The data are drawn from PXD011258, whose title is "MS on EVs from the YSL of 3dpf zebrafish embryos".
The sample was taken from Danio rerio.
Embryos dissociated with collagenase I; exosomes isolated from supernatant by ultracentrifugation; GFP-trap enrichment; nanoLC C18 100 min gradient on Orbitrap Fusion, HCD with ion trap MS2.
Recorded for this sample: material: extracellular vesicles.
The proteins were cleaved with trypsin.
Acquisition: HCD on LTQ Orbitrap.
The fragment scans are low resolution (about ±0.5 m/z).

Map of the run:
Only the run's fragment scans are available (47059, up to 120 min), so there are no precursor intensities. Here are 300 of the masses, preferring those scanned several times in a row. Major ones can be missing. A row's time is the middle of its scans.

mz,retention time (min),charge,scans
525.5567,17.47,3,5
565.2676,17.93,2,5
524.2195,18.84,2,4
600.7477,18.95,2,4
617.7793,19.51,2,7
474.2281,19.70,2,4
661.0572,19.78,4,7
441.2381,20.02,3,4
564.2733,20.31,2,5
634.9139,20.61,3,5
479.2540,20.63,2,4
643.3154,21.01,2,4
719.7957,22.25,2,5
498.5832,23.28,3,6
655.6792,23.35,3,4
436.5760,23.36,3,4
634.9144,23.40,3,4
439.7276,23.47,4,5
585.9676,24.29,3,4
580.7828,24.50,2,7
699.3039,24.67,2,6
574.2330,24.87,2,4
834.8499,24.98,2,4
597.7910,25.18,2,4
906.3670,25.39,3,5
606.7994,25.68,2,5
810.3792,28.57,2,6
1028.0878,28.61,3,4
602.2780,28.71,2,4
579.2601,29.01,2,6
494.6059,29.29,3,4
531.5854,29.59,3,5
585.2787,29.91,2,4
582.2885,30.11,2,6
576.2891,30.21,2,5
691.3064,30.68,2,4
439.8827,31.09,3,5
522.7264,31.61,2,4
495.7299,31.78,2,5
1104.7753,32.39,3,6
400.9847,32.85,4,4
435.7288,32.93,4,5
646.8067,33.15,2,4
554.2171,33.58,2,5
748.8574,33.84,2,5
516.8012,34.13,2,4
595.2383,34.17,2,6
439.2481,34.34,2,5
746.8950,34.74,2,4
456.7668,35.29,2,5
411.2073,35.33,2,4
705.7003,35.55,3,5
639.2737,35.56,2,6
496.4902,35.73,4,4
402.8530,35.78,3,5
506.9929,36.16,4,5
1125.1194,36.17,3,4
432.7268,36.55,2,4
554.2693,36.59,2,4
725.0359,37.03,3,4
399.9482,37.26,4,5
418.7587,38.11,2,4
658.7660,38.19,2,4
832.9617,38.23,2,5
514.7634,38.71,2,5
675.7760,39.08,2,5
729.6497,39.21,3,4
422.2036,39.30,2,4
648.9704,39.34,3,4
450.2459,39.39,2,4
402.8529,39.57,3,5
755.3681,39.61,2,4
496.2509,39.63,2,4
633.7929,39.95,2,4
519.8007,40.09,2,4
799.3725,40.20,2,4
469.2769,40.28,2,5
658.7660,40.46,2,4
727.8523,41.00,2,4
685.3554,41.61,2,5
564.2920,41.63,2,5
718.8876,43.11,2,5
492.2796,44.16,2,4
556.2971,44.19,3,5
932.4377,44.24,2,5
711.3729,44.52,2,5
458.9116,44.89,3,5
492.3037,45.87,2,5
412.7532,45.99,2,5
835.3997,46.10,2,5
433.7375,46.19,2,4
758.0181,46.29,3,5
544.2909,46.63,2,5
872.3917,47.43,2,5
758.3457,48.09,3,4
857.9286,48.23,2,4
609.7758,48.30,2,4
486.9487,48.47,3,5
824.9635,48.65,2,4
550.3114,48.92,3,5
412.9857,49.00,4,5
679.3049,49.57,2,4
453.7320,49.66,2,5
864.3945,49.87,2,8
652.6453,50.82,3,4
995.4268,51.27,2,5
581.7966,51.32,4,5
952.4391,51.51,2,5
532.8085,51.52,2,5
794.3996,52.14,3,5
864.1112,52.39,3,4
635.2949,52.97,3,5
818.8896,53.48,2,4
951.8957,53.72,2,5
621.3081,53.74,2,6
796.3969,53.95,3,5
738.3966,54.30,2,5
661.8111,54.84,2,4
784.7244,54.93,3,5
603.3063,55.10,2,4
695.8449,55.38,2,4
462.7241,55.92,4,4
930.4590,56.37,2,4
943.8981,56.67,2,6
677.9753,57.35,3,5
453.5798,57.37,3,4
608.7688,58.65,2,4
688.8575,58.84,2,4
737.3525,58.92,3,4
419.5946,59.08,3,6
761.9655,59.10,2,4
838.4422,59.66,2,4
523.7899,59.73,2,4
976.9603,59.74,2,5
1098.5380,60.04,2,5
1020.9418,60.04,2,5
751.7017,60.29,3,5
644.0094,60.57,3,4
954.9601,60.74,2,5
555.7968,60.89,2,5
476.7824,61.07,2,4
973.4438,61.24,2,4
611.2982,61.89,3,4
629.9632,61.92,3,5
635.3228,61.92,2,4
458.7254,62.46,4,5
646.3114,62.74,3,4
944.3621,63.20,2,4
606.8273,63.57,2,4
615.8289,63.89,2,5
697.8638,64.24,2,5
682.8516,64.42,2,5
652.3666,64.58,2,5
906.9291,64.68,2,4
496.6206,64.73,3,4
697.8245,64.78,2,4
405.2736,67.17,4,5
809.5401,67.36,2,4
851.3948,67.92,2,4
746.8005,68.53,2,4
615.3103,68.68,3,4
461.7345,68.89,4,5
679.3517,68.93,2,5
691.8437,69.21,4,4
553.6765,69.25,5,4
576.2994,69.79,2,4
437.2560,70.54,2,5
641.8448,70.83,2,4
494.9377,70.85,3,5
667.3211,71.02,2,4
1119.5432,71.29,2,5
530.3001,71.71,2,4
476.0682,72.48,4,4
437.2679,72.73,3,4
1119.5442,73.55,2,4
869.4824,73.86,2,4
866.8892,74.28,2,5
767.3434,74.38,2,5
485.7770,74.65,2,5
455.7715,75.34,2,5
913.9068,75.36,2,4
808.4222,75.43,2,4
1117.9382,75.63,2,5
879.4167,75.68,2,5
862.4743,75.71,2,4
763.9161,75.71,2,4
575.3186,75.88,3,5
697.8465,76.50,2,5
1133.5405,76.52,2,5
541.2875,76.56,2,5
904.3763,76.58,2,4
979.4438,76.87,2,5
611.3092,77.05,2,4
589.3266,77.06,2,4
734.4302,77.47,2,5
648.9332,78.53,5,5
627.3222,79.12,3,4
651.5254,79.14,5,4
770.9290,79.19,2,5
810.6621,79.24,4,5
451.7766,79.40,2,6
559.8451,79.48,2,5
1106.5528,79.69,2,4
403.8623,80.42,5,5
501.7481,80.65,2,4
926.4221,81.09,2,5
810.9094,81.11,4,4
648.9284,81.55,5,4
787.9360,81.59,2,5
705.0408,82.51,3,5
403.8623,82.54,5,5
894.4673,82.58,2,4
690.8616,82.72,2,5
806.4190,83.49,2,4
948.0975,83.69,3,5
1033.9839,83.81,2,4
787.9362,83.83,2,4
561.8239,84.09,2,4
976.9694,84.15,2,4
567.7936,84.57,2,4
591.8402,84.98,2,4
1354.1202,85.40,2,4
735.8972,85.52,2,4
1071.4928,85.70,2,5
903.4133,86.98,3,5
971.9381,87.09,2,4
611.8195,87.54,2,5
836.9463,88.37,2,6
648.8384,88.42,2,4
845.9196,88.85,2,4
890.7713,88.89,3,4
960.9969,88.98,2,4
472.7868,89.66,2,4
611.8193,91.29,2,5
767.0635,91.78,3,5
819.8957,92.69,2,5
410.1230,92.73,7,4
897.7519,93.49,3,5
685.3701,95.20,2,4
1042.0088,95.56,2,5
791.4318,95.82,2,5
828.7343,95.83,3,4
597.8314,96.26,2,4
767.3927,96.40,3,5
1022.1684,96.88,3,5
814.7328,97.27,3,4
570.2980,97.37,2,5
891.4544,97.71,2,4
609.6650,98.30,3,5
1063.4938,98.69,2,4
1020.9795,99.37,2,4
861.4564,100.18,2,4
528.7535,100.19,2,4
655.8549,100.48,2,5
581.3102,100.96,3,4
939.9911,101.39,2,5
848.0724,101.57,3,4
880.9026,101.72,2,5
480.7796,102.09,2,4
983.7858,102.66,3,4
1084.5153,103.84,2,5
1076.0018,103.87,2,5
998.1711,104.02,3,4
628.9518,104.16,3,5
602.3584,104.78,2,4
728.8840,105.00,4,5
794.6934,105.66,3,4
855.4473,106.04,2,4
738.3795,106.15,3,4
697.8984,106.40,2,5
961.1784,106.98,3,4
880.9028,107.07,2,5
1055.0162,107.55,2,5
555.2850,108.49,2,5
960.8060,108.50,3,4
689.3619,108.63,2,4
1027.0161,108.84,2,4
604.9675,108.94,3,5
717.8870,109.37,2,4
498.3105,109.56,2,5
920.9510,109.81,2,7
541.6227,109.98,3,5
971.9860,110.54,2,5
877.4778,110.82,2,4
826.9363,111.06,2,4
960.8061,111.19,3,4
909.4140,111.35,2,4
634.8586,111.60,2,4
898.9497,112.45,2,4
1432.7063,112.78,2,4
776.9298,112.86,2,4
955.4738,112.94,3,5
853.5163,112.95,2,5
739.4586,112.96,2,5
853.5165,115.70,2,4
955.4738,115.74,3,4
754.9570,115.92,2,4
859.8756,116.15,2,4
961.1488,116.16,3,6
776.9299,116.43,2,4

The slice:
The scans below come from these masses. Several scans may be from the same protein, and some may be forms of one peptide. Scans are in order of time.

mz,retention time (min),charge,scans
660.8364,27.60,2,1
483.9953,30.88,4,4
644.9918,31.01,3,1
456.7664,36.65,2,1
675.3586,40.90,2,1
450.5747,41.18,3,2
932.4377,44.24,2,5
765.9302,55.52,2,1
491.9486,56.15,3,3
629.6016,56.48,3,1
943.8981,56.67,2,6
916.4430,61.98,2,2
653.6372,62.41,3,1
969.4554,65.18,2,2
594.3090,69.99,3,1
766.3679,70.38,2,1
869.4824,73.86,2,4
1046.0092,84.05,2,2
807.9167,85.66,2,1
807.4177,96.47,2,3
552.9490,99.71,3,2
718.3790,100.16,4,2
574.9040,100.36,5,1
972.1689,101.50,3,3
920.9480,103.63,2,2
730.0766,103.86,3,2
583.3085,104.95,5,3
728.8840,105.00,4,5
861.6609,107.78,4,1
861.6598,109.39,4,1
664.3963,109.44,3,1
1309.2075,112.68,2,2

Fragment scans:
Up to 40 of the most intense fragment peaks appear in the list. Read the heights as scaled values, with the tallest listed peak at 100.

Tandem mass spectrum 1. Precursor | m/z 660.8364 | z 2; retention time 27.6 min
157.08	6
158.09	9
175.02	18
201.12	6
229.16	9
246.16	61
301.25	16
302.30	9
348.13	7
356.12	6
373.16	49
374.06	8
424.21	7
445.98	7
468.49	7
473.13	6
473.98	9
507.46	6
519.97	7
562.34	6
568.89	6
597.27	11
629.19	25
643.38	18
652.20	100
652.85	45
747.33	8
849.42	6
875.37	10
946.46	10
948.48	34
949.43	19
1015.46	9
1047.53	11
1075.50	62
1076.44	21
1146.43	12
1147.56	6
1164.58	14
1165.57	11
Candidate: RTDVQFQAEAR, probability 99%
Protein: a variant or close relative of Vitellogenin 1 (vtg1, Q1LWN2)
Fragment annotation: y1 +R = 175.02, y2 +A = 246.16, y7 = 849.42, y8 +V = 948.48, y10 +TD = 1164.58, b3 +RTD = 373.16, b6 +VQF = 747.33, b7 +Q = 875.37, b8 +A = 946.46, b9 +E = 1075.50, b10 +A = 1146.43, y1-18 = 157.08, y1-17 = 158.09, y2-17 = 229.16, b3-17 = 356.12, a9 = 1047.53, p-18(2+) = 652.20, b3+i = 374.06, y8+i = 949.43, b9+i = 1076.44, y10+i = 1165.57

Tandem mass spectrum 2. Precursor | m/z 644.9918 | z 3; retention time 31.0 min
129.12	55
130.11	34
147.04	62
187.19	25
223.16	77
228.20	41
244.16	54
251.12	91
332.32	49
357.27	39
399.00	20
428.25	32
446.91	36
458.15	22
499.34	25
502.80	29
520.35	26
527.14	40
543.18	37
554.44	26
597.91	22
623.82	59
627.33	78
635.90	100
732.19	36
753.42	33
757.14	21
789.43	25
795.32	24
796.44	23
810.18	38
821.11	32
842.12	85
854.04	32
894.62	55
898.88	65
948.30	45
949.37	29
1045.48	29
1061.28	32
Candidate: HLVANNKDM(+15.99)VHDDAPLK, probability 99%
Protein: a variant or close relative of Vitellogenin 1 (vtg1, Q1LWN2)
Fragment annotation: y1 +K = 147.04, y3 +PL = 357.27, y4 +A = 428.25, y5 +D = 543.18, y7 +HD = 795.32, y13(2+) = 757.14, y15(2+) +VA = 842.12, y16(2+) +L = 898.88, b2 +HL = 251.12, b8(2+) = 446.91, b9(2+) +M(+15.99) = 520.35, b13(2+) = 753.42, b13(3+) = 502.80, y1-18 = 129.12, a2 = 223.16

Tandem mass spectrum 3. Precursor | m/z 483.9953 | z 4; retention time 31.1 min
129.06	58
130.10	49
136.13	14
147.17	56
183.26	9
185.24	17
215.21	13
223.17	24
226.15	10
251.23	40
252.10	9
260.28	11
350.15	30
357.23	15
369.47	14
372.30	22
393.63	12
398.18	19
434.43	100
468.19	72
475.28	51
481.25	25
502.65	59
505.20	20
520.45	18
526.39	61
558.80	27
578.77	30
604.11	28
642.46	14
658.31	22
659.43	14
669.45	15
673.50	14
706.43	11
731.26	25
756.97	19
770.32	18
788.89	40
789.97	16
The same neutral mass as scan 2, at another charge and at about the same time. The peaks in common include scan 2's b2, b9(2+), b13(3+), y1, y3 and y13(2+).
Candidate: HLVANNKDM(+15.99)VHDDAPLK, probability 99%
Protein: a variant or close relative of Vitellogenin 1 (vtg1, Q1LWN2)
Fragment annotation: y1 +K = 147.17, y2 +L = 260.28, y3 +P = 357.23, y6 +DDA = 658.31, y7(2+) +H = 398.18, y10(2+) +DM(+15.99)V = 578.77, y13(2+) +NNK = 756.97, y13(3+) = 505.20, b2 +HL = 251.23, b3 +V = 350.15, b9(2+) = 520.45, b13(3+) = 502.65, b14(2+) +A = 788.89, b15(3+) +P = 558.80, y1-18 = 129.06, a2 = 223.17, b14(3+) or y5-17 = 526.39

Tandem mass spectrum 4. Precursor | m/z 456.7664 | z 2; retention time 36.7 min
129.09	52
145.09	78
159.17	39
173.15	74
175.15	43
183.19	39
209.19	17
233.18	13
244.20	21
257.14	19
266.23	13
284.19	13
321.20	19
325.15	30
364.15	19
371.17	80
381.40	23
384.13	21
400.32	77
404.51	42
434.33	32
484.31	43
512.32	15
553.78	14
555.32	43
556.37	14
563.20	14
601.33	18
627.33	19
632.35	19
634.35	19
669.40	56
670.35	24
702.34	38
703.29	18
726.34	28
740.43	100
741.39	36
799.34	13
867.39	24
Candidate: TAANALPVR, probability 99%
Protein: a variant or close relative of Vitellogenin 1 (vtg1, Q1LWN2)
Fragment annotation: y1 +R = 175.15, y3 +PV = 371.17, y4 +L = 484.31, y5 +A = 555.32, y6 +N = 669.40, y7 +A = 740.43, b2 +TA = 173.15, b3 +A = 244.20, y2-17 = 257.14, a2 = 145.09, y5+i = 556.37, y6+i = 670.35, y7+i = 741.39

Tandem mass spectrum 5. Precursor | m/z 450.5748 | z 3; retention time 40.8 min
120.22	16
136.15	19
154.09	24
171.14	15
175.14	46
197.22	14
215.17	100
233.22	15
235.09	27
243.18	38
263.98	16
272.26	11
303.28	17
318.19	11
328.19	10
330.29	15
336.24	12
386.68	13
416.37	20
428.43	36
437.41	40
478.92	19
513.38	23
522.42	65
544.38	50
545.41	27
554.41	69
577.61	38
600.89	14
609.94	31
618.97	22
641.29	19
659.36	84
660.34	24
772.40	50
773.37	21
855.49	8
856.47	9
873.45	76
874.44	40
Candidate: LESM(+15.99)TLDQLKR, probability 99%
Protein: a variant or close relative of Vitellogenin 1 (vtg1, Q1LWN2)
Fragment annotation: y1 +R = 175.14, y2 +K = 303.28, y3 +L = 416.37, y4 +Q = 544.38, y5 +D = 659.36, y6 +L = 772.40, y6(2+) = 386.68, y7 +T = 873.45, y7(2+) = 437.41, y9(2+) +SM(+15.99) = 554.41, y10(2+) +E = 618.97, b2 +LE = 243.18, y7-18 = 855.49, y7-17 = 856.47, a2 = 215.17, y5(2+) or b3 = 330.29, y5+i = 660.34, y6+i = 773.37, y7+i = 874.44

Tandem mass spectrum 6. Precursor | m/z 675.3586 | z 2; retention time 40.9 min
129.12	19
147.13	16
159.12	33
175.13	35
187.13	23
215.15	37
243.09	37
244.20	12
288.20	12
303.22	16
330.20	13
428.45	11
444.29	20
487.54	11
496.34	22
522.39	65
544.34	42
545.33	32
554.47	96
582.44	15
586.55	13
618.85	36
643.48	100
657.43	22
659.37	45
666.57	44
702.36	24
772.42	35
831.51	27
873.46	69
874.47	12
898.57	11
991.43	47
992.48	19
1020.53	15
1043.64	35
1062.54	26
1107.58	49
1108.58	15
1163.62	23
The same neutral mass as scan 5, in a different charge state and at about the same time. Shared peaks include that scan's y1, y2, y4, y5, y6, y7, y9(2+) and y10(2+).
Candidate: LESM(+15.99)TLDQLKR, probability 99%
Protein: a variant or close relative of Vitellogenin 1 (vtg1, Q1LWN2)
Fragment annotation: y1 +R = 175.13, y2 +K = 303.22, y4 +QL = 544.34, y5 +D = 659.37, y6 +L = 772.42, y7 +T = 873.46, y8 +M(+15.99) = 1020.53, y9 +S = 1107.58, y9(2+) = 554.47, y10(2+) +E = 618.85, b2 +LE = 243.09, y7-18(2+) = 428.45, a2 = 215.15, b3 or y5(2+) = 330.20, p-18(2+) = 666.57, y7+i = 874.47, y9+i = 1108.58

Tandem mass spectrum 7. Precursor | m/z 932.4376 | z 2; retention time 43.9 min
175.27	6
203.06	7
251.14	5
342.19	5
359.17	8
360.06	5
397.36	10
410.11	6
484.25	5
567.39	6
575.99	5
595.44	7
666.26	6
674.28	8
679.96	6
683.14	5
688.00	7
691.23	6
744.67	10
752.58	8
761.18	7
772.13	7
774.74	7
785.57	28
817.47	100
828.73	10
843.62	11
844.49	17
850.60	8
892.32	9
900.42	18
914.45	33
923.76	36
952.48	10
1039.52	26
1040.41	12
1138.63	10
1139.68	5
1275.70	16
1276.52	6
Candidate: TEPNM(+15.99)HVSSFAYSHIK, probability 90%
Protein: a variant or close relative of Vitellogenin 1 (vtg1, Q1LWN2)
Fragment annotation: y3 +HIK = 397.36, y4 +S = 484.25, y8 = 952.48, y9 +S = 1039.52, y10 +V = 1138.63, y11 +H = 1275.70, y14(2+) +PNM(+15.99) = 817.47, b15-18(2+) = 850.60, a2 = 203.06, p-18(2+) = 923.76, y9+i = 1040.41, y10+i = 1139.68, y11+i = 1276.52

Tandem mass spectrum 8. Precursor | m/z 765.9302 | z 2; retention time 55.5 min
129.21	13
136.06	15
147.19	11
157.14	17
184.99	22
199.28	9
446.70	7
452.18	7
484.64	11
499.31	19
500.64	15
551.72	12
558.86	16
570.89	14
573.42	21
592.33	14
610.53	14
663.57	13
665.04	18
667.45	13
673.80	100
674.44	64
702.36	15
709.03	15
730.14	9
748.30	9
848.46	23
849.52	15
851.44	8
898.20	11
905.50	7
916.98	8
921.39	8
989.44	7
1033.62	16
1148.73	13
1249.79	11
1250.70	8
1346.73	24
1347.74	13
Candidate: ALPTDK(+57.02)PLASAYVK, probability 65%
Protein: a variant or close relative of Vitellogenin 1 (vtg1, Q1LWN2), if the peptide is right
Fragment annotation: y1 +K = 147.19, y8 = 848.46, y9 +K(+57.02) = 1033.62, y10 +D = 1148.73, y11 +T = 1249.79, y12 +P = 1346.73, y12(2+) = 673.80, b2 +AL = 184.99, y12-18(2+) = 665.04, a2 = 157.14, imm. Y = 136.06, y8+i = 849.52, y11+i = 1250.70, y12+i = 1347.74

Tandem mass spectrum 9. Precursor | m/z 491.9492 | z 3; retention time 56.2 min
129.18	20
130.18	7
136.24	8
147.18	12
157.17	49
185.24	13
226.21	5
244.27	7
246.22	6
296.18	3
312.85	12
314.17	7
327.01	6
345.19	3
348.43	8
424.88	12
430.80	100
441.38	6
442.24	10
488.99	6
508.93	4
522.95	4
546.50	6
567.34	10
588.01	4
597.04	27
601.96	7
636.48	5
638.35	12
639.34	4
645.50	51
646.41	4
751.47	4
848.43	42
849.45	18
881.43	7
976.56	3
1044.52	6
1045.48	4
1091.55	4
Candidate: ALPTDKPLASAYVK, probability 99%
Protein: a variant or close relative of Vitellogenin 1 (vtg1, Q1LWN2)
Fragment annotation: y1 +K = 147.18, y2 +V = 246.22, y5 +SAY = 567.34, y6 +A = 638.35, y7 +L = 751.47, y8 +P = 848.43, y8(2+) = 424.88, y10 +DK = 1091.55, y10(2+) = 546.50, y11(2+) +T = 597.04, y12(2+) +P = 645.50, y12(3+) = 430.80, b2 +AL = 185.24, y1-18 = 129.18, y11-18(2+) = 588.01, y12-18(2+) = 636.48, a2 = 157.17, imm. Y = 136.24, y6+i = 639.34, y8+i = 849.45

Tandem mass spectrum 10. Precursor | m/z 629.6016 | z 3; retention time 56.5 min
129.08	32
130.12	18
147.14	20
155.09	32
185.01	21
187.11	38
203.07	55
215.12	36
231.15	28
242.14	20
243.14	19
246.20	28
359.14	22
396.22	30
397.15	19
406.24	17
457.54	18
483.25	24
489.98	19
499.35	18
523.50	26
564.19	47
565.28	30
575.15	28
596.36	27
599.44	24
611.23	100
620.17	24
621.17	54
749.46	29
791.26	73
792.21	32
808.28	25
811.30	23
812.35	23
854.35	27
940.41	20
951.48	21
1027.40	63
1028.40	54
Candidate: DVGLAYTESC(+57.02)PEC(+57.02)TER, probability 90%
Protein: a variant or close relative of Vitellogenin 1 (vtg1, Q1LWN2)
Fragment annotation: y3(2+) +TER = 203.07, y6 +PEC(+57.02) = 791.26, y6(2+) = 396.22, y7 +C(+57.02) = 951.48, y13(2+) = 808.28, b2 +DV = 215.12, a2 = 187.11, y6+i = 792.21

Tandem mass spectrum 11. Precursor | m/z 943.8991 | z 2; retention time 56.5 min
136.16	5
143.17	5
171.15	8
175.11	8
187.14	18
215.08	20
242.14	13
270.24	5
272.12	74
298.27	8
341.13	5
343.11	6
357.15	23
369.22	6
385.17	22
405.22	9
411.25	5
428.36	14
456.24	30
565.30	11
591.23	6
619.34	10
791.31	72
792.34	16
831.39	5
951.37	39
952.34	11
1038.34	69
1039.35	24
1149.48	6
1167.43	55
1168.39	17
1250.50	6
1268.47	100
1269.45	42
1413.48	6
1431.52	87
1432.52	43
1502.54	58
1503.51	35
The same neutral mass as scan 10, at another charge and at about the same time. Recurring here: that scan's b2, y6 and y7.
Candidate: DVGLAYTESC(+57.02)PEC(+57.02)TER, probability 99%
Protein: a variant or close relative of Vitellogenin 1 (vtg1, Q1LWN2)
Fragment annotation: y1 +R = 175.11, y3 +TE = 405.22, y4 +C(+57.02) = 565.30, y6 +PE = 791.31, y7 +C(+57.02) = 951.37, y8 +S = 1038.34, y9 +E = 1167.43, y10 +T = 1268.47, y11 +Y = 1431.52, y12 +A = 1502.54, b2 +DV = 215.08, b3 +G = 272.12, b4 +L = 385.17, b5 +A = 456.24, b6 +Y = 619.34, y9-18 = 1149.48, y10-18 = 1250.50, y11-18 = 1413.48, b8-18 = 831.39, a2 = 187.14, a4 = 357.15, a5 = 428.36, a6 = 591.23, imm. Y = 136.16, y6+i = 792.34, y7+i = 952.34, y8+i = 1039.35, y9+i = 1168.39, y10+i = 1269.45, y11+i = 1432.52, y12+i = 1503.51

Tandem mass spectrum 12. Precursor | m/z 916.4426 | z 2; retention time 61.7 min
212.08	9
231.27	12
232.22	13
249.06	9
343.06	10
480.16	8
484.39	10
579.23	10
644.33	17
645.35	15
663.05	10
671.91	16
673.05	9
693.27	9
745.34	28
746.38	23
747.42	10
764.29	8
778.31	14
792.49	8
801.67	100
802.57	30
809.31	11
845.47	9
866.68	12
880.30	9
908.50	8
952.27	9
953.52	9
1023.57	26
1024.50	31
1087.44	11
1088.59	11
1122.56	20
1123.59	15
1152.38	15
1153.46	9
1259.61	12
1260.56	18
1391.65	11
Candidate: TEPNMHVASFAYSHIK, probability 90%
Protein: a variant or close relative of Vitellogenin 1 (vtg1, Q1LWN2)
Fragment annotation: y4 = 484.39, y8 = 952.27, y9 +A = 1023.57, y10 +V = 1122.56, y11 +H = 1259.61, y14(2+) +PNM = 801.67, b2 +TE = 231.27, b7 = 809.31, b8 +A = 880.30, b6-17 = 693.27, b7-17 or y14-18(2+) = 792.49, y10+i = 1123.59

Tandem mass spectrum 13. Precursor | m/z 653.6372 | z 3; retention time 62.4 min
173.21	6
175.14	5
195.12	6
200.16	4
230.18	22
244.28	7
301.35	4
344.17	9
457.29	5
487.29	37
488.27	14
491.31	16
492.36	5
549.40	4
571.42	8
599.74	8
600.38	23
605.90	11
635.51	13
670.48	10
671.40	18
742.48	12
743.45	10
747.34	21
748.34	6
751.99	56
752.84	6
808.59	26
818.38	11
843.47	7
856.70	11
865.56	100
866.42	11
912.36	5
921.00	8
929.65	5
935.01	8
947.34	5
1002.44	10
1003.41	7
Candidate: no peptide assigned

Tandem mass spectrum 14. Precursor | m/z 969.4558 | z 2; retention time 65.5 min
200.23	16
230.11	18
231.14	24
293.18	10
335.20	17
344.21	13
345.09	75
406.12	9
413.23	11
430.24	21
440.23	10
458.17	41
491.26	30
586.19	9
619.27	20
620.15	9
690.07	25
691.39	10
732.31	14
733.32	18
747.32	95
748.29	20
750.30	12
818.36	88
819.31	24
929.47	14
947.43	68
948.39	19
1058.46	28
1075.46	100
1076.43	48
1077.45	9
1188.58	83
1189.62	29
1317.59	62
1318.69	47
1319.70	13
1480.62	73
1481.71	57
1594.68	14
Candidate: TQ(+0.98)NIYELQEAGAQGVC(+57.02)R, probability 50%; else TQN(+0.98)IYELQEAGAQGVC(+57.02)R, probability 45%
The fragments leave the site open.
Protein: a variant or close relative of Vitellogenin 1 (vtg1, Q1LWN2)
Fragment annotation, assuming the first: y2 +C(+57.02)R = 335.20, y4 +GV = 491.26, y5 +Q = 619.27, y7 +GA = 747.32, y8 +A = 818.36, y9 +E = 947.43, y10 +Q = 1075.46, y11 +L = 1188.58, y12 +E = 1317.59, y13 +Y = 1480.62, b2 +TQ(+0.98) = 231.14, b3 +N = 345.09, b4 +I = 458.17, b6 +YE = 750.30, y9-18 = 929.47, y10-17 = 1058.46, b4-18 = 440.23, b6-18 = 732.31, b6-17 = 733.32, a4 = 430.24, y5+i = 620.15, y7+i = 748.29, y8+i = 819.31, y9+i = 948.39, y10+i = 1076.43, y11+i = 1189.62, y12+i = 1318.69, y13+i = 1481.71

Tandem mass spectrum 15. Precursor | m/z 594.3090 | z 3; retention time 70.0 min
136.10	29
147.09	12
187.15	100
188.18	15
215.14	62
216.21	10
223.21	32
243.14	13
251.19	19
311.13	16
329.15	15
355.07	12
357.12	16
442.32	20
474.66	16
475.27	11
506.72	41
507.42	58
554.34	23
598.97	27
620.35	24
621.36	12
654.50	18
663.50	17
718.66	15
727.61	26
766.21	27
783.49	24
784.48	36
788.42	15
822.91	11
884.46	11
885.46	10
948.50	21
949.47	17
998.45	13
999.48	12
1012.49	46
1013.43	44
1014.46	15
Candidate: HILNAAYNTGFRFEK, probability 99%
Protein: a variant or close relative of Vitellogenin 1 (vtg1, Q1LWN2)
Fragment annotation: y1 +K = 147.09, y7 = 884.46, y13(2+) = 766.21, y14(2+) +I = 822.91, b2 +HI = 251.19, b6 = 620.35, a2 = 223.21, y6 or b7 = 783.49, y8 or b9 = 998.45, imm. Y = 136.10, b6+i = 621.36

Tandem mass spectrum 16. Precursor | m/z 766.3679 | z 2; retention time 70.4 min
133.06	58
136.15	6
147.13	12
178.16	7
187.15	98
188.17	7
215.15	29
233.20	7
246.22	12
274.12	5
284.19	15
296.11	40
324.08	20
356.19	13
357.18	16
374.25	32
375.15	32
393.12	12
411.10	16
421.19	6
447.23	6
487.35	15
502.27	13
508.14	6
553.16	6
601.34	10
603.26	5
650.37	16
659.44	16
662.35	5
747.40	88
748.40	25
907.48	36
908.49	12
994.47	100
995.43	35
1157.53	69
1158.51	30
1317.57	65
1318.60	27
Candidate: TLC(+57.02)YSC(+57.02)PYIQVK, probability 99%
Protein: a variant or close relative of Vitellogenin 1 (vtg1, Q1LWN2)
Fragment annotation: y1 +K = 147.13, y2 +V = 246.22, y3 +Q = 374.25, y4 +I = 487.35, y5 +Y = 650.37, y6 +P = 747.40, y7 +C(+57.02) = 907.48, y8 +S = 994.47, y9 +Y = 1157.53, y10 +C(+57.02) = 1317.57, y10(2+) = 659.44, b2 +TL = 215.15, b3 +C(+57.02) = 375.15, b9 = 1158.51, y3-18 = 356.19, a2 = 187.15, b3-18 or y3-17 = 357.18, imm. Y = 136.15, y6+i = 748.40, y7+i = 908.49, y8+i = 995.43, y10+i = 1318.60

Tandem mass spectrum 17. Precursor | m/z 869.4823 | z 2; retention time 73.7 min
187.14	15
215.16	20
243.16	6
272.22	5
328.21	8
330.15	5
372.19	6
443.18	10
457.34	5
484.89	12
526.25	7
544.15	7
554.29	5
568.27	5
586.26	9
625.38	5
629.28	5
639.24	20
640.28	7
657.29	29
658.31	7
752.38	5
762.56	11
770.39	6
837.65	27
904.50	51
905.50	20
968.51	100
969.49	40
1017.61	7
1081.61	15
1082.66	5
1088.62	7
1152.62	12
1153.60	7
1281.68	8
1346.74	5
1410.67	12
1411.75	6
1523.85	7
Candidate: TIIEEAIPMVSGPKPR, probability 99%
Protein: a variant or close relative of Vitellogenin 1 (vtg1, Q1LWN2)
Fragment annotation: y2 +PR = 272.22, y5 +GPK = 554.29, y9 = 968.51, y9(2+) = 484.89, y10 +I = 1081.61, y11 +A = 1152.62, y12 +E = 1281.68, y13 +E = 1410.67, y14 +I = 1523.85, y14(2+) = 762.56, b2 +TI = 215.16, b3 +I = 328.21, b4 +E = 457.34, b5 +E = 586.26, b6 +A = 657.29, b7 +I = 770.39, b5-18 = 568.27, b6-18 = 639.24, b7-18 = 752.38, a2 = 187.14, a6 = 629.28, b6+i = 658.31, y9+i = 969.49, y10+i = 1082.66, y11+i = 1153.60, y13+i = 1411.75

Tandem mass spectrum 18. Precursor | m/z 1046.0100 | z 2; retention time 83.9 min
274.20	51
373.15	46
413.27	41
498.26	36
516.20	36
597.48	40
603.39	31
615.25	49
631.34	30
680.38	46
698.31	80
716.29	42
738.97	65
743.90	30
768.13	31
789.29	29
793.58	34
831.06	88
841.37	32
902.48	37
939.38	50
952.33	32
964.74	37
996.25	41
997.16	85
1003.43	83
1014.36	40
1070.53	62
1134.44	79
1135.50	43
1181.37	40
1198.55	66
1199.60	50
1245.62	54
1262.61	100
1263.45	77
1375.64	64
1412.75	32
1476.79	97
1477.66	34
Candidate: VSADLETIQMTASLAM(+15.99)HEK, probability 99%
Protein: a variant or close relative of Vitellogenin 1 (vtg1, Q1LWN2)
Fragment annotation: y3 +HEK = 413.27, y5 +AM(+15.99) = 631.34, y8 +ASL = 902.48, y9 +T = 1003.43, y10 +M = 1134.44, y11 +Q = 1262.61, y12 +I = 1375.64, y13 +T = 1476.79, y13(2+) = 738.97, b4 = 373.15, b6 +LE = 615.25, b7 +T = 716.29, b7-18 = 698.31, b10-18 = 1070.53, y10+i = 1135.50, y11+i = 1263.45, y13+i = 1477.66

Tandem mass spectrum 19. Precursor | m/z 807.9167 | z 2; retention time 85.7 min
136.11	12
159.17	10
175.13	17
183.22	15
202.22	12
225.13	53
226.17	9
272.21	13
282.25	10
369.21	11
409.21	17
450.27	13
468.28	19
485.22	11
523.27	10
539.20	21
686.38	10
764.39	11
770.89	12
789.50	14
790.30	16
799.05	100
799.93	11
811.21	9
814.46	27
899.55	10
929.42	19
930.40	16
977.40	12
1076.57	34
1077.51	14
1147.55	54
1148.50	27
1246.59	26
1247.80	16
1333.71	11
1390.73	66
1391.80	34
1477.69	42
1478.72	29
Candidate: HSGSVAFDEIVNIAR, probability 99%
Protein: Large ribosomal subunit protein uL11 (rpl12, Q7ZUG1)
Fragment annotation: y1 +R = 175.13, y7 = 814.46, y8 +D = 929.42, y9 +F = 1076.57, y10 +A = 1147.55, y11 +V = 1246.59, y12 +S = 1333.71, y13 +G = 1390.73, y14 +S = 1477.69, b2 +HS = 225.13, b3 +G = 282.25, b4 +S = 369.21, b5 +V = 468.28, b6 +A = 539.20, b7 +F = 686.38, b9 +DE = 930.40, b5-18 = 450.27, p-18(2+) = 799.05, y9+i = 1077.51, y10+i = 1148.50, y13+i = 1391.80, y14+i = 1478.72

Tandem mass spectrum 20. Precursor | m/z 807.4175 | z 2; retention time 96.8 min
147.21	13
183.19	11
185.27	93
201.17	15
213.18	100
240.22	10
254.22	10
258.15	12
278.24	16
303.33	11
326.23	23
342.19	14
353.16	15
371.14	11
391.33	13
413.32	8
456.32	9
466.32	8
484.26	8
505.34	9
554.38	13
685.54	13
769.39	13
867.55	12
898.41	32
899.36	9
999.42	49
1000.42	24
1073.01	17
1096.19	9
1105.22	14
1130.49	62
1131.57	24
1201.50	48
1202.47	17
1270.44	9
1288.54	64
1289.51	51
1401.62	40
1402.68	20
Candidate: VLLSAMTENTYLMK, probability 99%
Protein: a variant or close relative of Vitellogenin 1 (vtg1, Q1LWN2)
Fragment annotation: y1 +K = 147.21, y2 +M = 278.24, y3 +L = 391.33, y4 +Y = 554.38, y6 +NT = 769.39, y7 +E = 898.41, y8 +T = 999.42, y9 +M = 1130.49, y10 +A = 1201.50, y11 +S = 1288.54, y12 +L = 1401.62, b2 +VL = 213.18, b3 +L = 326.23, b4 +S = 413.32, b5 +A = 484.26, b5-18 = 466.32, a2 = 185.27, a5 = 456.32, y7+i = 899.36, y8+i = 1000.42, y9+i = 1131.57, y10+i = 1202.47, y11+i = 1289.51, y12+i = 1402.68

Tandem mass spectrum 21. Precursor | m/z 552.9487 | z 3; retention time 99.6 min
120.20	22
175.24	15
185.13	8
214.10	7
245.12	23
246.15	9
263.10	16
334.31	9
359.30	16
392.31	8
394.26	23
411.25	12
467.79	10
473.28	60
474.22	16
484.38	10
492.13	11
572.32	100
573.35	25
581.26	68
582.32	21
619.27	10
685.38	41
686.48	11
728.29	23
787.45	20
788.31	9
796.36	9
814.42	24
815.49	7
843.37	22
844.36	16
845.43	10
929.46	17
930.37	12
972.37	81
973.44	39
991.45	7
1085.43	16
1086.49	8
Compared with scan 19, the neutral mass is about 42.01 Da heavier. Recurring here: scan 19's y1, y7 and y8. Moved by the same mass: that scan's b4 to 411.25, b6 to 581.26, b7 to 728.29, b9 to 972.37.
Candidate: (+42.01)-HSGSVAFDEIVNIAR, probability 70%
Protein: Large ribosomal subunit protein uL11 (rpl12, Q7ZUG1), if the peptide is right
Fragment annotation: y1 +R = 175.24, y2 +A = 246.15, y3 +I = 359.30, y4 +N = 473.28, y5 +V = 572.32, y6 +I = 685.38, y7 +E = 814.42, y8 +D = 929.46, b4 = 411.25, b6 +VA = 581.26, b7 +F = 728.29, b8 +D = 843.37, b9 +E = 972.37, b10 +I = 1085.43, b5-18 = 492.13, imm. F = 120.20, y4+i = 474.22, y5+i = 573.35, b6+i = 582.32, y6+i = 686.48, y7+i = 815.49, y8+i = 930.37, b9+i = 973.44, b10+i = 1086.49

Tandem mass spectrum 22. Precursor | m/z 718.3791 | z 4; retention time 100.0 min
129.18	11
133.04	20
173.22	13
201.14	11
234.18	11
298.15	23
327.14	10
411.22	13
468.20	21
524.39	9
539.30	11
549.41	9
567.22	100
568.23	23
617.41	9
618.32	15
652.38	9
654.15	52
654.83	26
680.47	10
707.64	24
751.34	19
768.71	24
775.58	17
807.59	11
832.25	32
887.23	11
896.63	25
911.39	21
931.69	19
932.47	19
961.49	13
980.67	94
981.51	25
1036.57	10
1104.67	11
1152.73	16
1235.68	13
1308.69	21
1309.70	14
Candidate: HC(+57.02)VAVPSC(+57.02)PAELLKPIHEITAEAISK, probability 99%
Protein: a variant or close relative of Vitellogenin 1 (vtg1, Q1LWN2)
Fragment annotation: y2 +SK = 234.18, y6 = 618.32, y9 +EIT = 961.49, y12 +PIH = 1308.69, y12(2+) = 654.83, y14(2+) +LK = 775.58, y15(2+) +L = 832.25, y16(2+) +E = 896.63, y17(2+) +A = 932.47, y18(2+) +P = 980.67, y18(3+) = 654.15, y19(3+) +C(+57.02) = 707.64, y21(2+) +PS = 1152.73, b2 +HC(+57.02) = 298.15, b4 +VA = 468.20, b5 +V = 567.22, b7 +PS = 751.34, b8 +C(+57.02) = 911.39, b16(2+) = 887.23, b18(3+) +HE = 680.47, b5+i = 568.23, y12+i = 1309.70

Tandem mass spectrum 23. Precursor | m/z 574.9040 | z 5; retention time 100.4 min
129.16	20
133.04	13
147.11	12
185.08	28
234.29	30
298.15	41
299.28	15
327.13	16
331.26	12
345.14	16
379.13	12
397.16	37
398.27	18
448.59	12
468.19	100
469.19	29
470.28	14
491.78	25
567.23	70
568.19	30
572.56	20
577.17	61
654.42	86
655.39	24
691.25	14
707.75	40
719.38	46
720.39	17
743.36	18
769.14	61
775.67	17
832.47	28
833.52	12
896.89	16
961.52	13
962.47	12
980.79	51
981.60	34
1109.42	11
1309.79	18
Same neutral mass as scan 22, at another charge and at about the same time. The peaks in common include that scan's b2, b4, b5, y9, y16(2+), y18(2+), y18(3+) and y19(3+).
Candidate: HC(+57.02)VAVPSC(+57.02)PAELLKPIHEITAEAISK, probability 99%
Protein: a variant or close relative of Vitellogenin 1 (vtg1, Q1LWN2)
Fragment annotation: y1 +K = 147.11, y7 = 719.38, y8 +I = 832.47, y9 +E = 961.52, y16(2+) = 896.89, y18(2+) +PA = 980.79, y18(3+) = 654.42, y19(3+) +C(+57.02) = 707.75, y21(3+) +PS = 769.14, b2 +HC(+57.02) = 298.15, b3 +V = 397.16, b4 +A = 468.19, b5 +V = 567.23, y1-18 = 129.16, b3-18 = 379.13, y14(2+) or b21(3+) = 775.67, b4+i = 469.19, b5+i = 568.19, y7+i = 720.39, y8+i = 833.52

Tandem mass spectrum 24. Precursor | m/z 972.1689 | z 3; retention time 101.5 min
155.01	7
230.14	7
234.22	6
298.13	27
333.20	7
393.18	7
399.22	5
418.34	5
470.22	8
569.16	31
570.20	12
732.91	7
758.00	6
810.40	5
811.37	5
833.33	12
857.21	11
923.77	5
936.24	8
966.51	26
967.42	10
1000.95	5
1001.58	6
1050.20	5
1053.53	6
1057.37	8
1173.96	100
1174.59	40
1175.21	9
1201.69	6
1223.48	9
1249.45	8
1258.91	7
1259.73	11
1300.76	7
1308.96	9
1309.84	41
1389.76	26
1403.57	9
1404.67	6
Candidate: HC(+57.02)TAVPTC(+57.02)PAELLRPIHEIATEAISK, probability 90%
Protein: a variant or close relative of Vitellogenin 1 (vtg1, Q1LWN2)
Fragment annotation: y2 +SK = 234.22, y4 +AI = 418.34, y21(2+) = 1173.96, y22(2+) +V = 1223.48, y23(2+) +A = 1258.91, b2 +HC(+57.02) = 298.13, b3 +T = 399.22, b4 +A = 470.22, b5 +V = 569.16, b22(2+) = 1249.45, b22(3+) = 833.33, b23(3+) +A = 857.21, b25(3+) +IS = 923.77, y12 or y24(2+) = 1308.96, p-18(3+) = 966.51, b5+i = 570.20

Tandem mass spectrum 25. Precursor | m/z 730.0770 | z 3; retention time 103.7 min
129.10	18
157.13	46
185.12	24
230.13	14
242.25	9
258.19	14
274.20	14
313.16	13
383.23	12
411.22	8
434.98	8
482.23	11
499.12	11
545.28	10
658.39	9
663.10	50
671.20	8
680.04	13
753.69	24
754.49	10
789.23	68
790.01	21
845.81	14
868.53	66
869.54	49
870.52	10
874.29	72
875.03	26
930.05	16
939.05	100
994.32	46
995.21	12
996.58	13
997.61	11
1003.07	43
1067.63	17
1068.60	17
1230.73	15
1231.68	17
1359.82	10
Candidate: ALQEGIAFQYAKPLLAAEVR, probability 99%
Protein: a variant or close relative of Vitellogenin 1 (vtg1, Q1LWN2)
Fragment annotation: y2 +VR = 274.20, y5 +AAE = 545.28, y6 +L = 658.39, y8 +PL = 868.53, y8(2+) = 434.98, y9 +K = 996.58, y10 +A = 1067.63, y11 +Y = 1230.73, y11(3+) = 411.22, y12(2+) +Q = 680.04, y13(2+) +F = 753.69, y14(2+) +A = 789.23, y15(2+) +I = 845.81, y16(2+) +G = 874.29, b2 +AL = 185.12, b3 +Q = 313.16, b5-17 = 482.23, a2 or y1-18 = 157.13, b5 or y9(2+) = 499.12

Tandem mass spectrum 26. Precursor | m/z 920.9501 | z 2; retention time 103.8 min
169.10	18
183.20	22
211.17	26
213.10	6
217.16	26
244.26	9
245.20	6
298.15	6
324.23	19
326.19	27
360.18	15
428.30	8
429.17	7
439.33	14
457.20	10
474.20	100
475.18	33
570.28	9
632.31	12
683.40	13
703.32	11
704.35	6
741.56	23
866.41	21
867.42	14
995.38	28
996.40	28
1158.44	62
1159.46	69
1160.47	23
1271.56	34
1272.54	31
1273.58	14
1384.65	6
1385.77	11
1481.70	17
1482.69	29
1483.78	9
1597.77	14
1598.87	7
Candidate: LMDPLLYEYAGTW(+15.99)PR, probability 65%; else LMDPLLYEYAGTWP(+15.99)R, probability 10%
The fragments leave the site open.
Protein: a variant or close relative of Vitellogenin 1 (vtg1, Q1LWN2), if the peptide is right
Fragment annotation, assuming the first: y3 +W(+15.99)PR = 474.20, y5 +GT = 632.31, y6 +A = 703.32, y7 +Y = 866.41, y8 +E = 995.38, y9 +Y = 1158.44, y10 +L = 1271.56, y11 +L = 1384.65, y12 +P = 1481.70, y12(2+) = 741.56, b3 +LMD = 360.18, b4 +P = 457.20, b5 +L = 570.28, b6 +L = 683.40, a2 = 217.16, y3+i = 475.18, y6+i = 704.35, y7+i = 867.42, y10+i = 1272.54

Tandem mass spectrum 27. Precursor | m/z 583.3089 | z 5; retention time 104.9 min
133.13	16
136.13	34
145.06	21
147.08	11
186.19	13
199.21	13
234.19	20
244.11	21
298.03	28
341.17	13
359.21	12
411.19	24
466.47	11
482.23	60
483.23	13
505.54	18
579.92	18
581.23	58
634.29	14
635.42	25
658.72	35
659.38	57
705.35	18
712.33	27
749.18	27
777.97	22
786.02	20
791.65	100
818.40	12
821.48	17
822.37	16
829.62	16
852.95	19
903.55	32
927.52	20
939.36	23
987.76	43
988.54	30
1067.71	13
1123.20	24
Candidate: HC(+57.02)IAVPTC(+57.02)PAELLRPIHEIATEAVSK, probability 90%
Protein: a variant or close relative of Vitellogenin 1 (vtg1, Q1LWN2)
Fragment annotation: y1 +K = 147.08, y2 +S = 234.19, y6 = 634.29, y7 +A = 705.35, y8 +I = 818.40, y16(2+) = 903.55, y18(2+) +PA = 987.76, y18(3+) = 658.72, y19(2+) +C(+57.02) = 1067.71, y19(3+) = 712.33, b2 +HC(+57.02) = 298.03, b3 +I = 411.19, b4 +A = 482.23, b5 +V = 581.23, b8 +PTC(+57.02) = 939.36, p-18(5+) = 579.92, b4+i = 483.23

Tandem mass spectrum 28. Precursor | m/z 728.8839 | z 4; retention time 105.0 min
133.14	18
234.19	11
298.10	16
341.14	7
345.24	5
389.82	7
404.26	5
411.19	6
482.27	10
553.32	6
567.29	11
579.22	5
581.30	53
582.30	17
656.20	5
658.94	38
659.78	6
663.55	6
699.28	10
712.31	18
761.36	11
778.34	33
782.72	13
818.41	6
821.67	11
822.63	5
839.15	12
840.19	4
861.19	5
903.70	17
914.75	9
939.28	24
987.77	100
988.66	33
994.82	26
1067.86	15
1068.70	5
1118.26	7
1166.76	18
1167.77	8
Same neutral mass as scan 27, in a different charge state and at about the same time. The peaks in common include that scan's b5, y2, y8, y16(2+), y18(2+), y18(3+), y19(2+) and y19(3+).
Candidate: HC(+57.02)IAVPTC(+57.02)PAELLRPIHEIATEAVSK, probability 99%
Protein: a variant or close relative of Vitellogenin 1 (vtg1, Q1LWN2)
Fragment annotation: y2 +SK = 234.19, y4 +AV = 404.26, y8 = 818.41, y14(2+) = 782.72, y15(2+) +L = 839.15, y16(2+) +E = 903.70, y18(2+) +PA = 987.77, y18(3+) = 658.94, y19(2+) +C(+57.02) = 1067.86, y19(3+) = 712.31, y20(2+) +T = 1118.26, y21(2+) +P = 1166.76, y21(3+) = 778.34, b2 +HC(+57.02) = 298.10, b3 +I = 411.19, b4 +A = 482.27, b5 +V = 581.30, b16(2+) = 914.75, b17(3+) +H = 656.20, b18(3+) +E = 699.28, b7-18 = 761.36, a5 = 553.32, y17(2+) or b8 = 939.28, b5+i = 582.30

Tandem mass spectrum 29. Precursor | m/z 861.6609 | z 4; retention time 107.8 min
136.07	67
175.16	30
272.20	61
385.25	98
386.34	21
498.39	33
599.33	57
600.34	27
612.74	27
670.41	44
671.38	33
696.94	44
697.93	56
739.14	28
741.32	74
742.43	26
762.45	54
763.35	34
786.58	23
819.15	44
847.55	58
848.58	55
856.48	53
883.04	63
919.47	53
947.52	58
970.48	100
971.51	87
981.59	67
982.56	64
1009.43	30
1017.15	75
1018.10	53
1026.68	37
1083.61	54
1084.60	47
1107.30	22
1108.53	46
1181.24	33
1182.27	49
Candidate: AFHM(+15.99)DYYHTPLMIGAAGSAYM(+15.99)INDAATILPR, probability 85%; else AFHMDYYHTPLM(+15.99)IGAAGSAYM(+15.99)INDAATILPR, probability 10%
The fragments leave the site open.
Protein: a variant or close relative of Vitellogenin 1 (vtg1, Q1LWN2)
Fragment annotation, assuming the first: y1 +R = 175.16, y2 +P = 272.20, y3 +L = 385.25, y4 +I = 498.39, y5 +T = 599.33, y6 +A = 670.41, y7 +A = 741.32, y8 +D = 856.48, y9 +N = 970.48, y10 +I = 1083.61, y20(2+) = 1026.68, y23(2+) +TPL = 1182.27, b11(2+) = 696.94, b12(2+) +M = 762.45, b14(2+) +IG = 847.55, b15(2+) +A = 883.04, b16(3+) +A = 612.74, b20(2+) = 1107.30, b21(2+) +M(+15.99) = 1181.24, imm. Y = 136.07, y3+i = 386.34, y5+i = 600.34, y7+i = 742.43, y10+i = 1084.60

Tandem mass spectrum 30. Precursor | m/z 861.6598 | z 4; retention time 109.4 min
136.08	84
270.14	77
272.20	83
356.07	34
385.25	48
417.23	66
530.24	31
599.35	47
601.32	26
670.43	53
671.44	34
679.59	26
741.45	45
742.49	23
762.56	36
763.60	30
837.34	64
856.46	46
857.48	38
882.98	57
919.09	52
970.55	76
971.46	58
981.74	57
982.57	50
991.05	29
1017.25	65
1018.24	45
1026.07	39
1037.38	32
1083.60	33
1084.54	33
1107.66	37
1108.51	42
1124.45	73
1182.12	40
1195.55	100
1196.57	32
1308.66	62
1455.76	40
Same precursor as scan 29, but 2 min later. A modification may sit on another residue here, which would move the fragments between the two sites. Recurring here: that scan's y2, y3, y5, y6, y7, y8, y9 and y10.
Candidate: AFHMDYYHTPLM(+15.99)IGAAGSAYM(+15.99)INDAATILPR, probability 55%; else AFHM(+15.99)DYYHTPLMIGAAGSAYM(+15.99)INDAATILPR, probability 45%
The fragments leave the site open.
Protein: a variant or close relative of Vitellogenin 1 (vtg1, Q1LWN2)
Fragment annotation, assuming the first: y2 +PR = 272.20, y3 +L = 385.25, y5 +TI = 599.35, y6 +A = 670.43, y7 +A = 741.45, y8 +D = 856.46, y9 +N = 970.55, y10 +I = 1083.60, b12(2+) = 762.56, b15(2+) +IGA = 882.98, b19(2+) = 1026.07, b20(2+) +Y = 1107.66, imm. Y = 136.08, y7+i = 742.49, y9+i = 971.46

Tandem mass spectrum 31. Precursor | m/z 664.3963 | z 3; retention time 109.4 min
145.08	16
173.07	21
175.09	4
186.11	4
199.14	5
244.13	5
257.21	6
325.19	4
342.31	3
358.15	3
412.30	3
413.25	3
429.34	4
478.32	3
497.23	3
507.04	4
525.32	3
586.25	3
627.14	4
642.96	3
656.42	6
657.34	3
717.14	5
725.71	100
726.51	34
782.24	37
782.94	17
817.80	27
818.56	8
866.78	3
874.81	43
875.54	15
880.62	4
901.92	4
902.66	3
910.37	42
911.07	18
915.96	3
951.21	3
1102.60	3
Relative to scan 4, the neutral mass is about 1078.65 Da heavier. The peaks in common include that scan's b2, b3 and y1.
Candidate: TAANALPVRVQVDAILALR, probability 99%
Protein: a variant or close relative of Vitellogenin 1 (vtg1, Q1LWN2)
Fragment annotation: y1 +R = 175.09, y6 = 656.42, y13(2+) = 725.71, y14(2+) +L = 782.24, y15(2+) +A = 817.80, y16(2+) +N = 874.81, y17(2+) +A = 910.37, b2 +TA = 173.07, b3 +A = 244.13, b4 +N = 358.15, b5 +A = 429.34, b10(2+) = 497.23, b6-17 = 525.32, a2 = 145.08

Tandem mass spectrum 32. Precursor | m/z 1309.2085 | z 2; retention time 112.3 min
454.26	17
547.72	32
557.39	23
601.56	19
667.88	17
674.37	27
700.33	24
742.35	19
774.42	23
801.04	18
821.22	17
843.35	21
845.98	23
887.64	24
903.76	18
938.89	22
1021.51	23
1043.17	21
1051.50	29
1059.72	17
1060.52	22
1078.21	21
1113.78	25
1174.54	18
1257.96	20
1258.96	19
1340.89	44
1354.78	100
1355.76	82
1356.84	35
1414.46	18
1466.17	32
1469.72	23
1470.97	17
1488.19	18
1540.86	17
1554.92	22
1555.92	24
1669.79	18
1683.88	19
Candidate: MVAC(+57.02)IVLFEAEPSVALISSLAGALR, probability 90%
Protein: a variant or close relative of Vitellogenin 1 (vtg1, Q1LWN2)
Fragment annotation: y8 = 774.42, y9 +I = 887.64, y13 = 1257.96, y14 +P = 1354.78, y15(2+) +E = 742.35, y16 +A = 1554.92, y17 +E = 1683.88, b6 = 674.37, b5-18 = 557.39, y13+i = 1258.96, y14+i = 1355.76, y16+i = 1555.92

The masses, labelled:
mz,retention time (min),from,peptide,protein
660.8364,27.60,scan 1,RTDVQFQAEAR,a variant or close relative of vtg1
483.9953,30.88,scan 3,HLVANNKDM(+15.99)VHDDAPLK,a variant or close relative of vtg1
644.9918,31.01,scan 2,HLVANNKDM(+15.99)VHDDAPLK,a variant or close relative of vtg1
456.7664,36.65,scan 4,TAANALPVR,a variant or close relative of vtg1
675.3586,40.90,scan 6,LESM(+15.99)TLDQLKR,a variant or close relative of vtg1
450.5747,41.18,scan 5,LESM(+15.99)TLDQLKR,a variant or close relative of vtg1
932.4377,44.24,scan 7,TEPNM(+15.99)HVSSFAYSHIK,a variant or close relative of vtg1
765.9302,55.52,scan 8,ALPTDK(+57.02)PLASAYVK (uncertain),"a variant or close relative of vtg1, if the peptide is right"
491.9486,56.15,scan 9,ALPTDKPLASAYVK,a variant or close relative of vtg1
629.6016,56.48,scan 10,DVGLAYTESC(+57.02)PEC(+57.02)TER,a variant or close relative of vtg1
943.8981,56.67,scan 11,DVGLAYTESC(+57.02)PEC(+57.02)TER,a variant or close relative of vtg1
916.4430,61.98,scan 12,TEPNMHVASFAYSHIK,a variant or close relative of vtg1
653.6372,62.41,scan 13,no label,-
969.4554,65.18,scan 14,TQ(+0.98)NIYELQEAGAQGVC(+57.02)R (site uncertain),a variant or close relative of vtg1
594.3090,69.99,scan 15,HILNAAYNTGFRFEK,a variant or close relative of vtg1
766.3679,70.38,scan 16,TLC(+57.02)YSC(+57.02)PYIQVK,a variant or close relative of vtg1
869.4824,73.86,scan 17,TIIEEAIPMVSGPKPR,a variant or close relative of vtg1
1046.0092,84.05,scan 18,VSADLETIQMTASLAM(+15.99)HEK,a variant or close relative of vtg1
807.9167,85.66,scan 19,HSGSVAFDEIVNIAR,rpl12
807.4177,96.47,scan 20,VLLSAMTENTYLMK,a variant or close relative of vtg1
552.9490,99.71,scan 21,(+42.01)-HSGSVAFDEIVNIAR (uncertain),"rpl12, if the peptide is right"
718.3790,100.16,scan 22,HC(+57.02)VAVPSC(+57.02)PAELLKPIHEITAEAISK,a variant or close relative of vtg1
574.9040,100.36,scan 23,HC(+57.02)VAVPSC(+57.02)PAELLKPIHEITAEAISK,a variant or close relative of vtg1
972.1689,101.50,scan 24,HC(+57.02)TAVPTC(+57.02)PAELLRPIHEIATEAISK,a variant or close relative of vtg1
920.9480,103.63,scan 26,LMDPLLYEYAGTW(+15.99)PR (uncertain),"a variant or close relative of vtg1, if the peptide is right"
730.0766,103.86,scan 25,ALQEGIAFQYAKPLLAAEVR,a variant or close relative of vtg1
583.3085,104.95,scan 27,HC(+57.02)IAVPTC(+57.02)PAELLRPIHEIATEAVSK,a variant or close relative of vtg1
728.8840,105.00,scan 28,HC(+57.02)IAVPTC(+57.02)PAELLRPIHEIATEAVSK,a variant or close relative of vtg1
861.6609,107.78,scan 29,AFHM(+15.99)DYYHTPLMIGAAGSAYM(+15.99)INDAATILPR (site uncertain),a variant or close relative of vtg1
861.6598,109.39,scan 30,AFHMDYYHTPLM(+15.99)IGAAGSAYM(+15.99)INDAATILPR (site uncertain),a variant or close relative of vtg1
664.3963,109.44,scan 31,TAANALPVRVQVDAILALR,a variant or close relative of vtg1
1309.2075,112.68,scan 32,MVAC(+57.02)IVLFEAEPSVALISSLAGALR,a variant or close relative of vtg1

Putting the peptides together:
- Scans 1, 2, 3, 4, 5, 6, 7, 9, 10, 11, 12, 14, 15, 16, 17, 18, 20, 22, 23, 24, 25, 27, 28, 29, 30, 31 and 32: 21 peptides of Vitellogenin 1 (vtg1, Q1LWN2) or of its close relatives. Scans 8 and 26 may belong here too.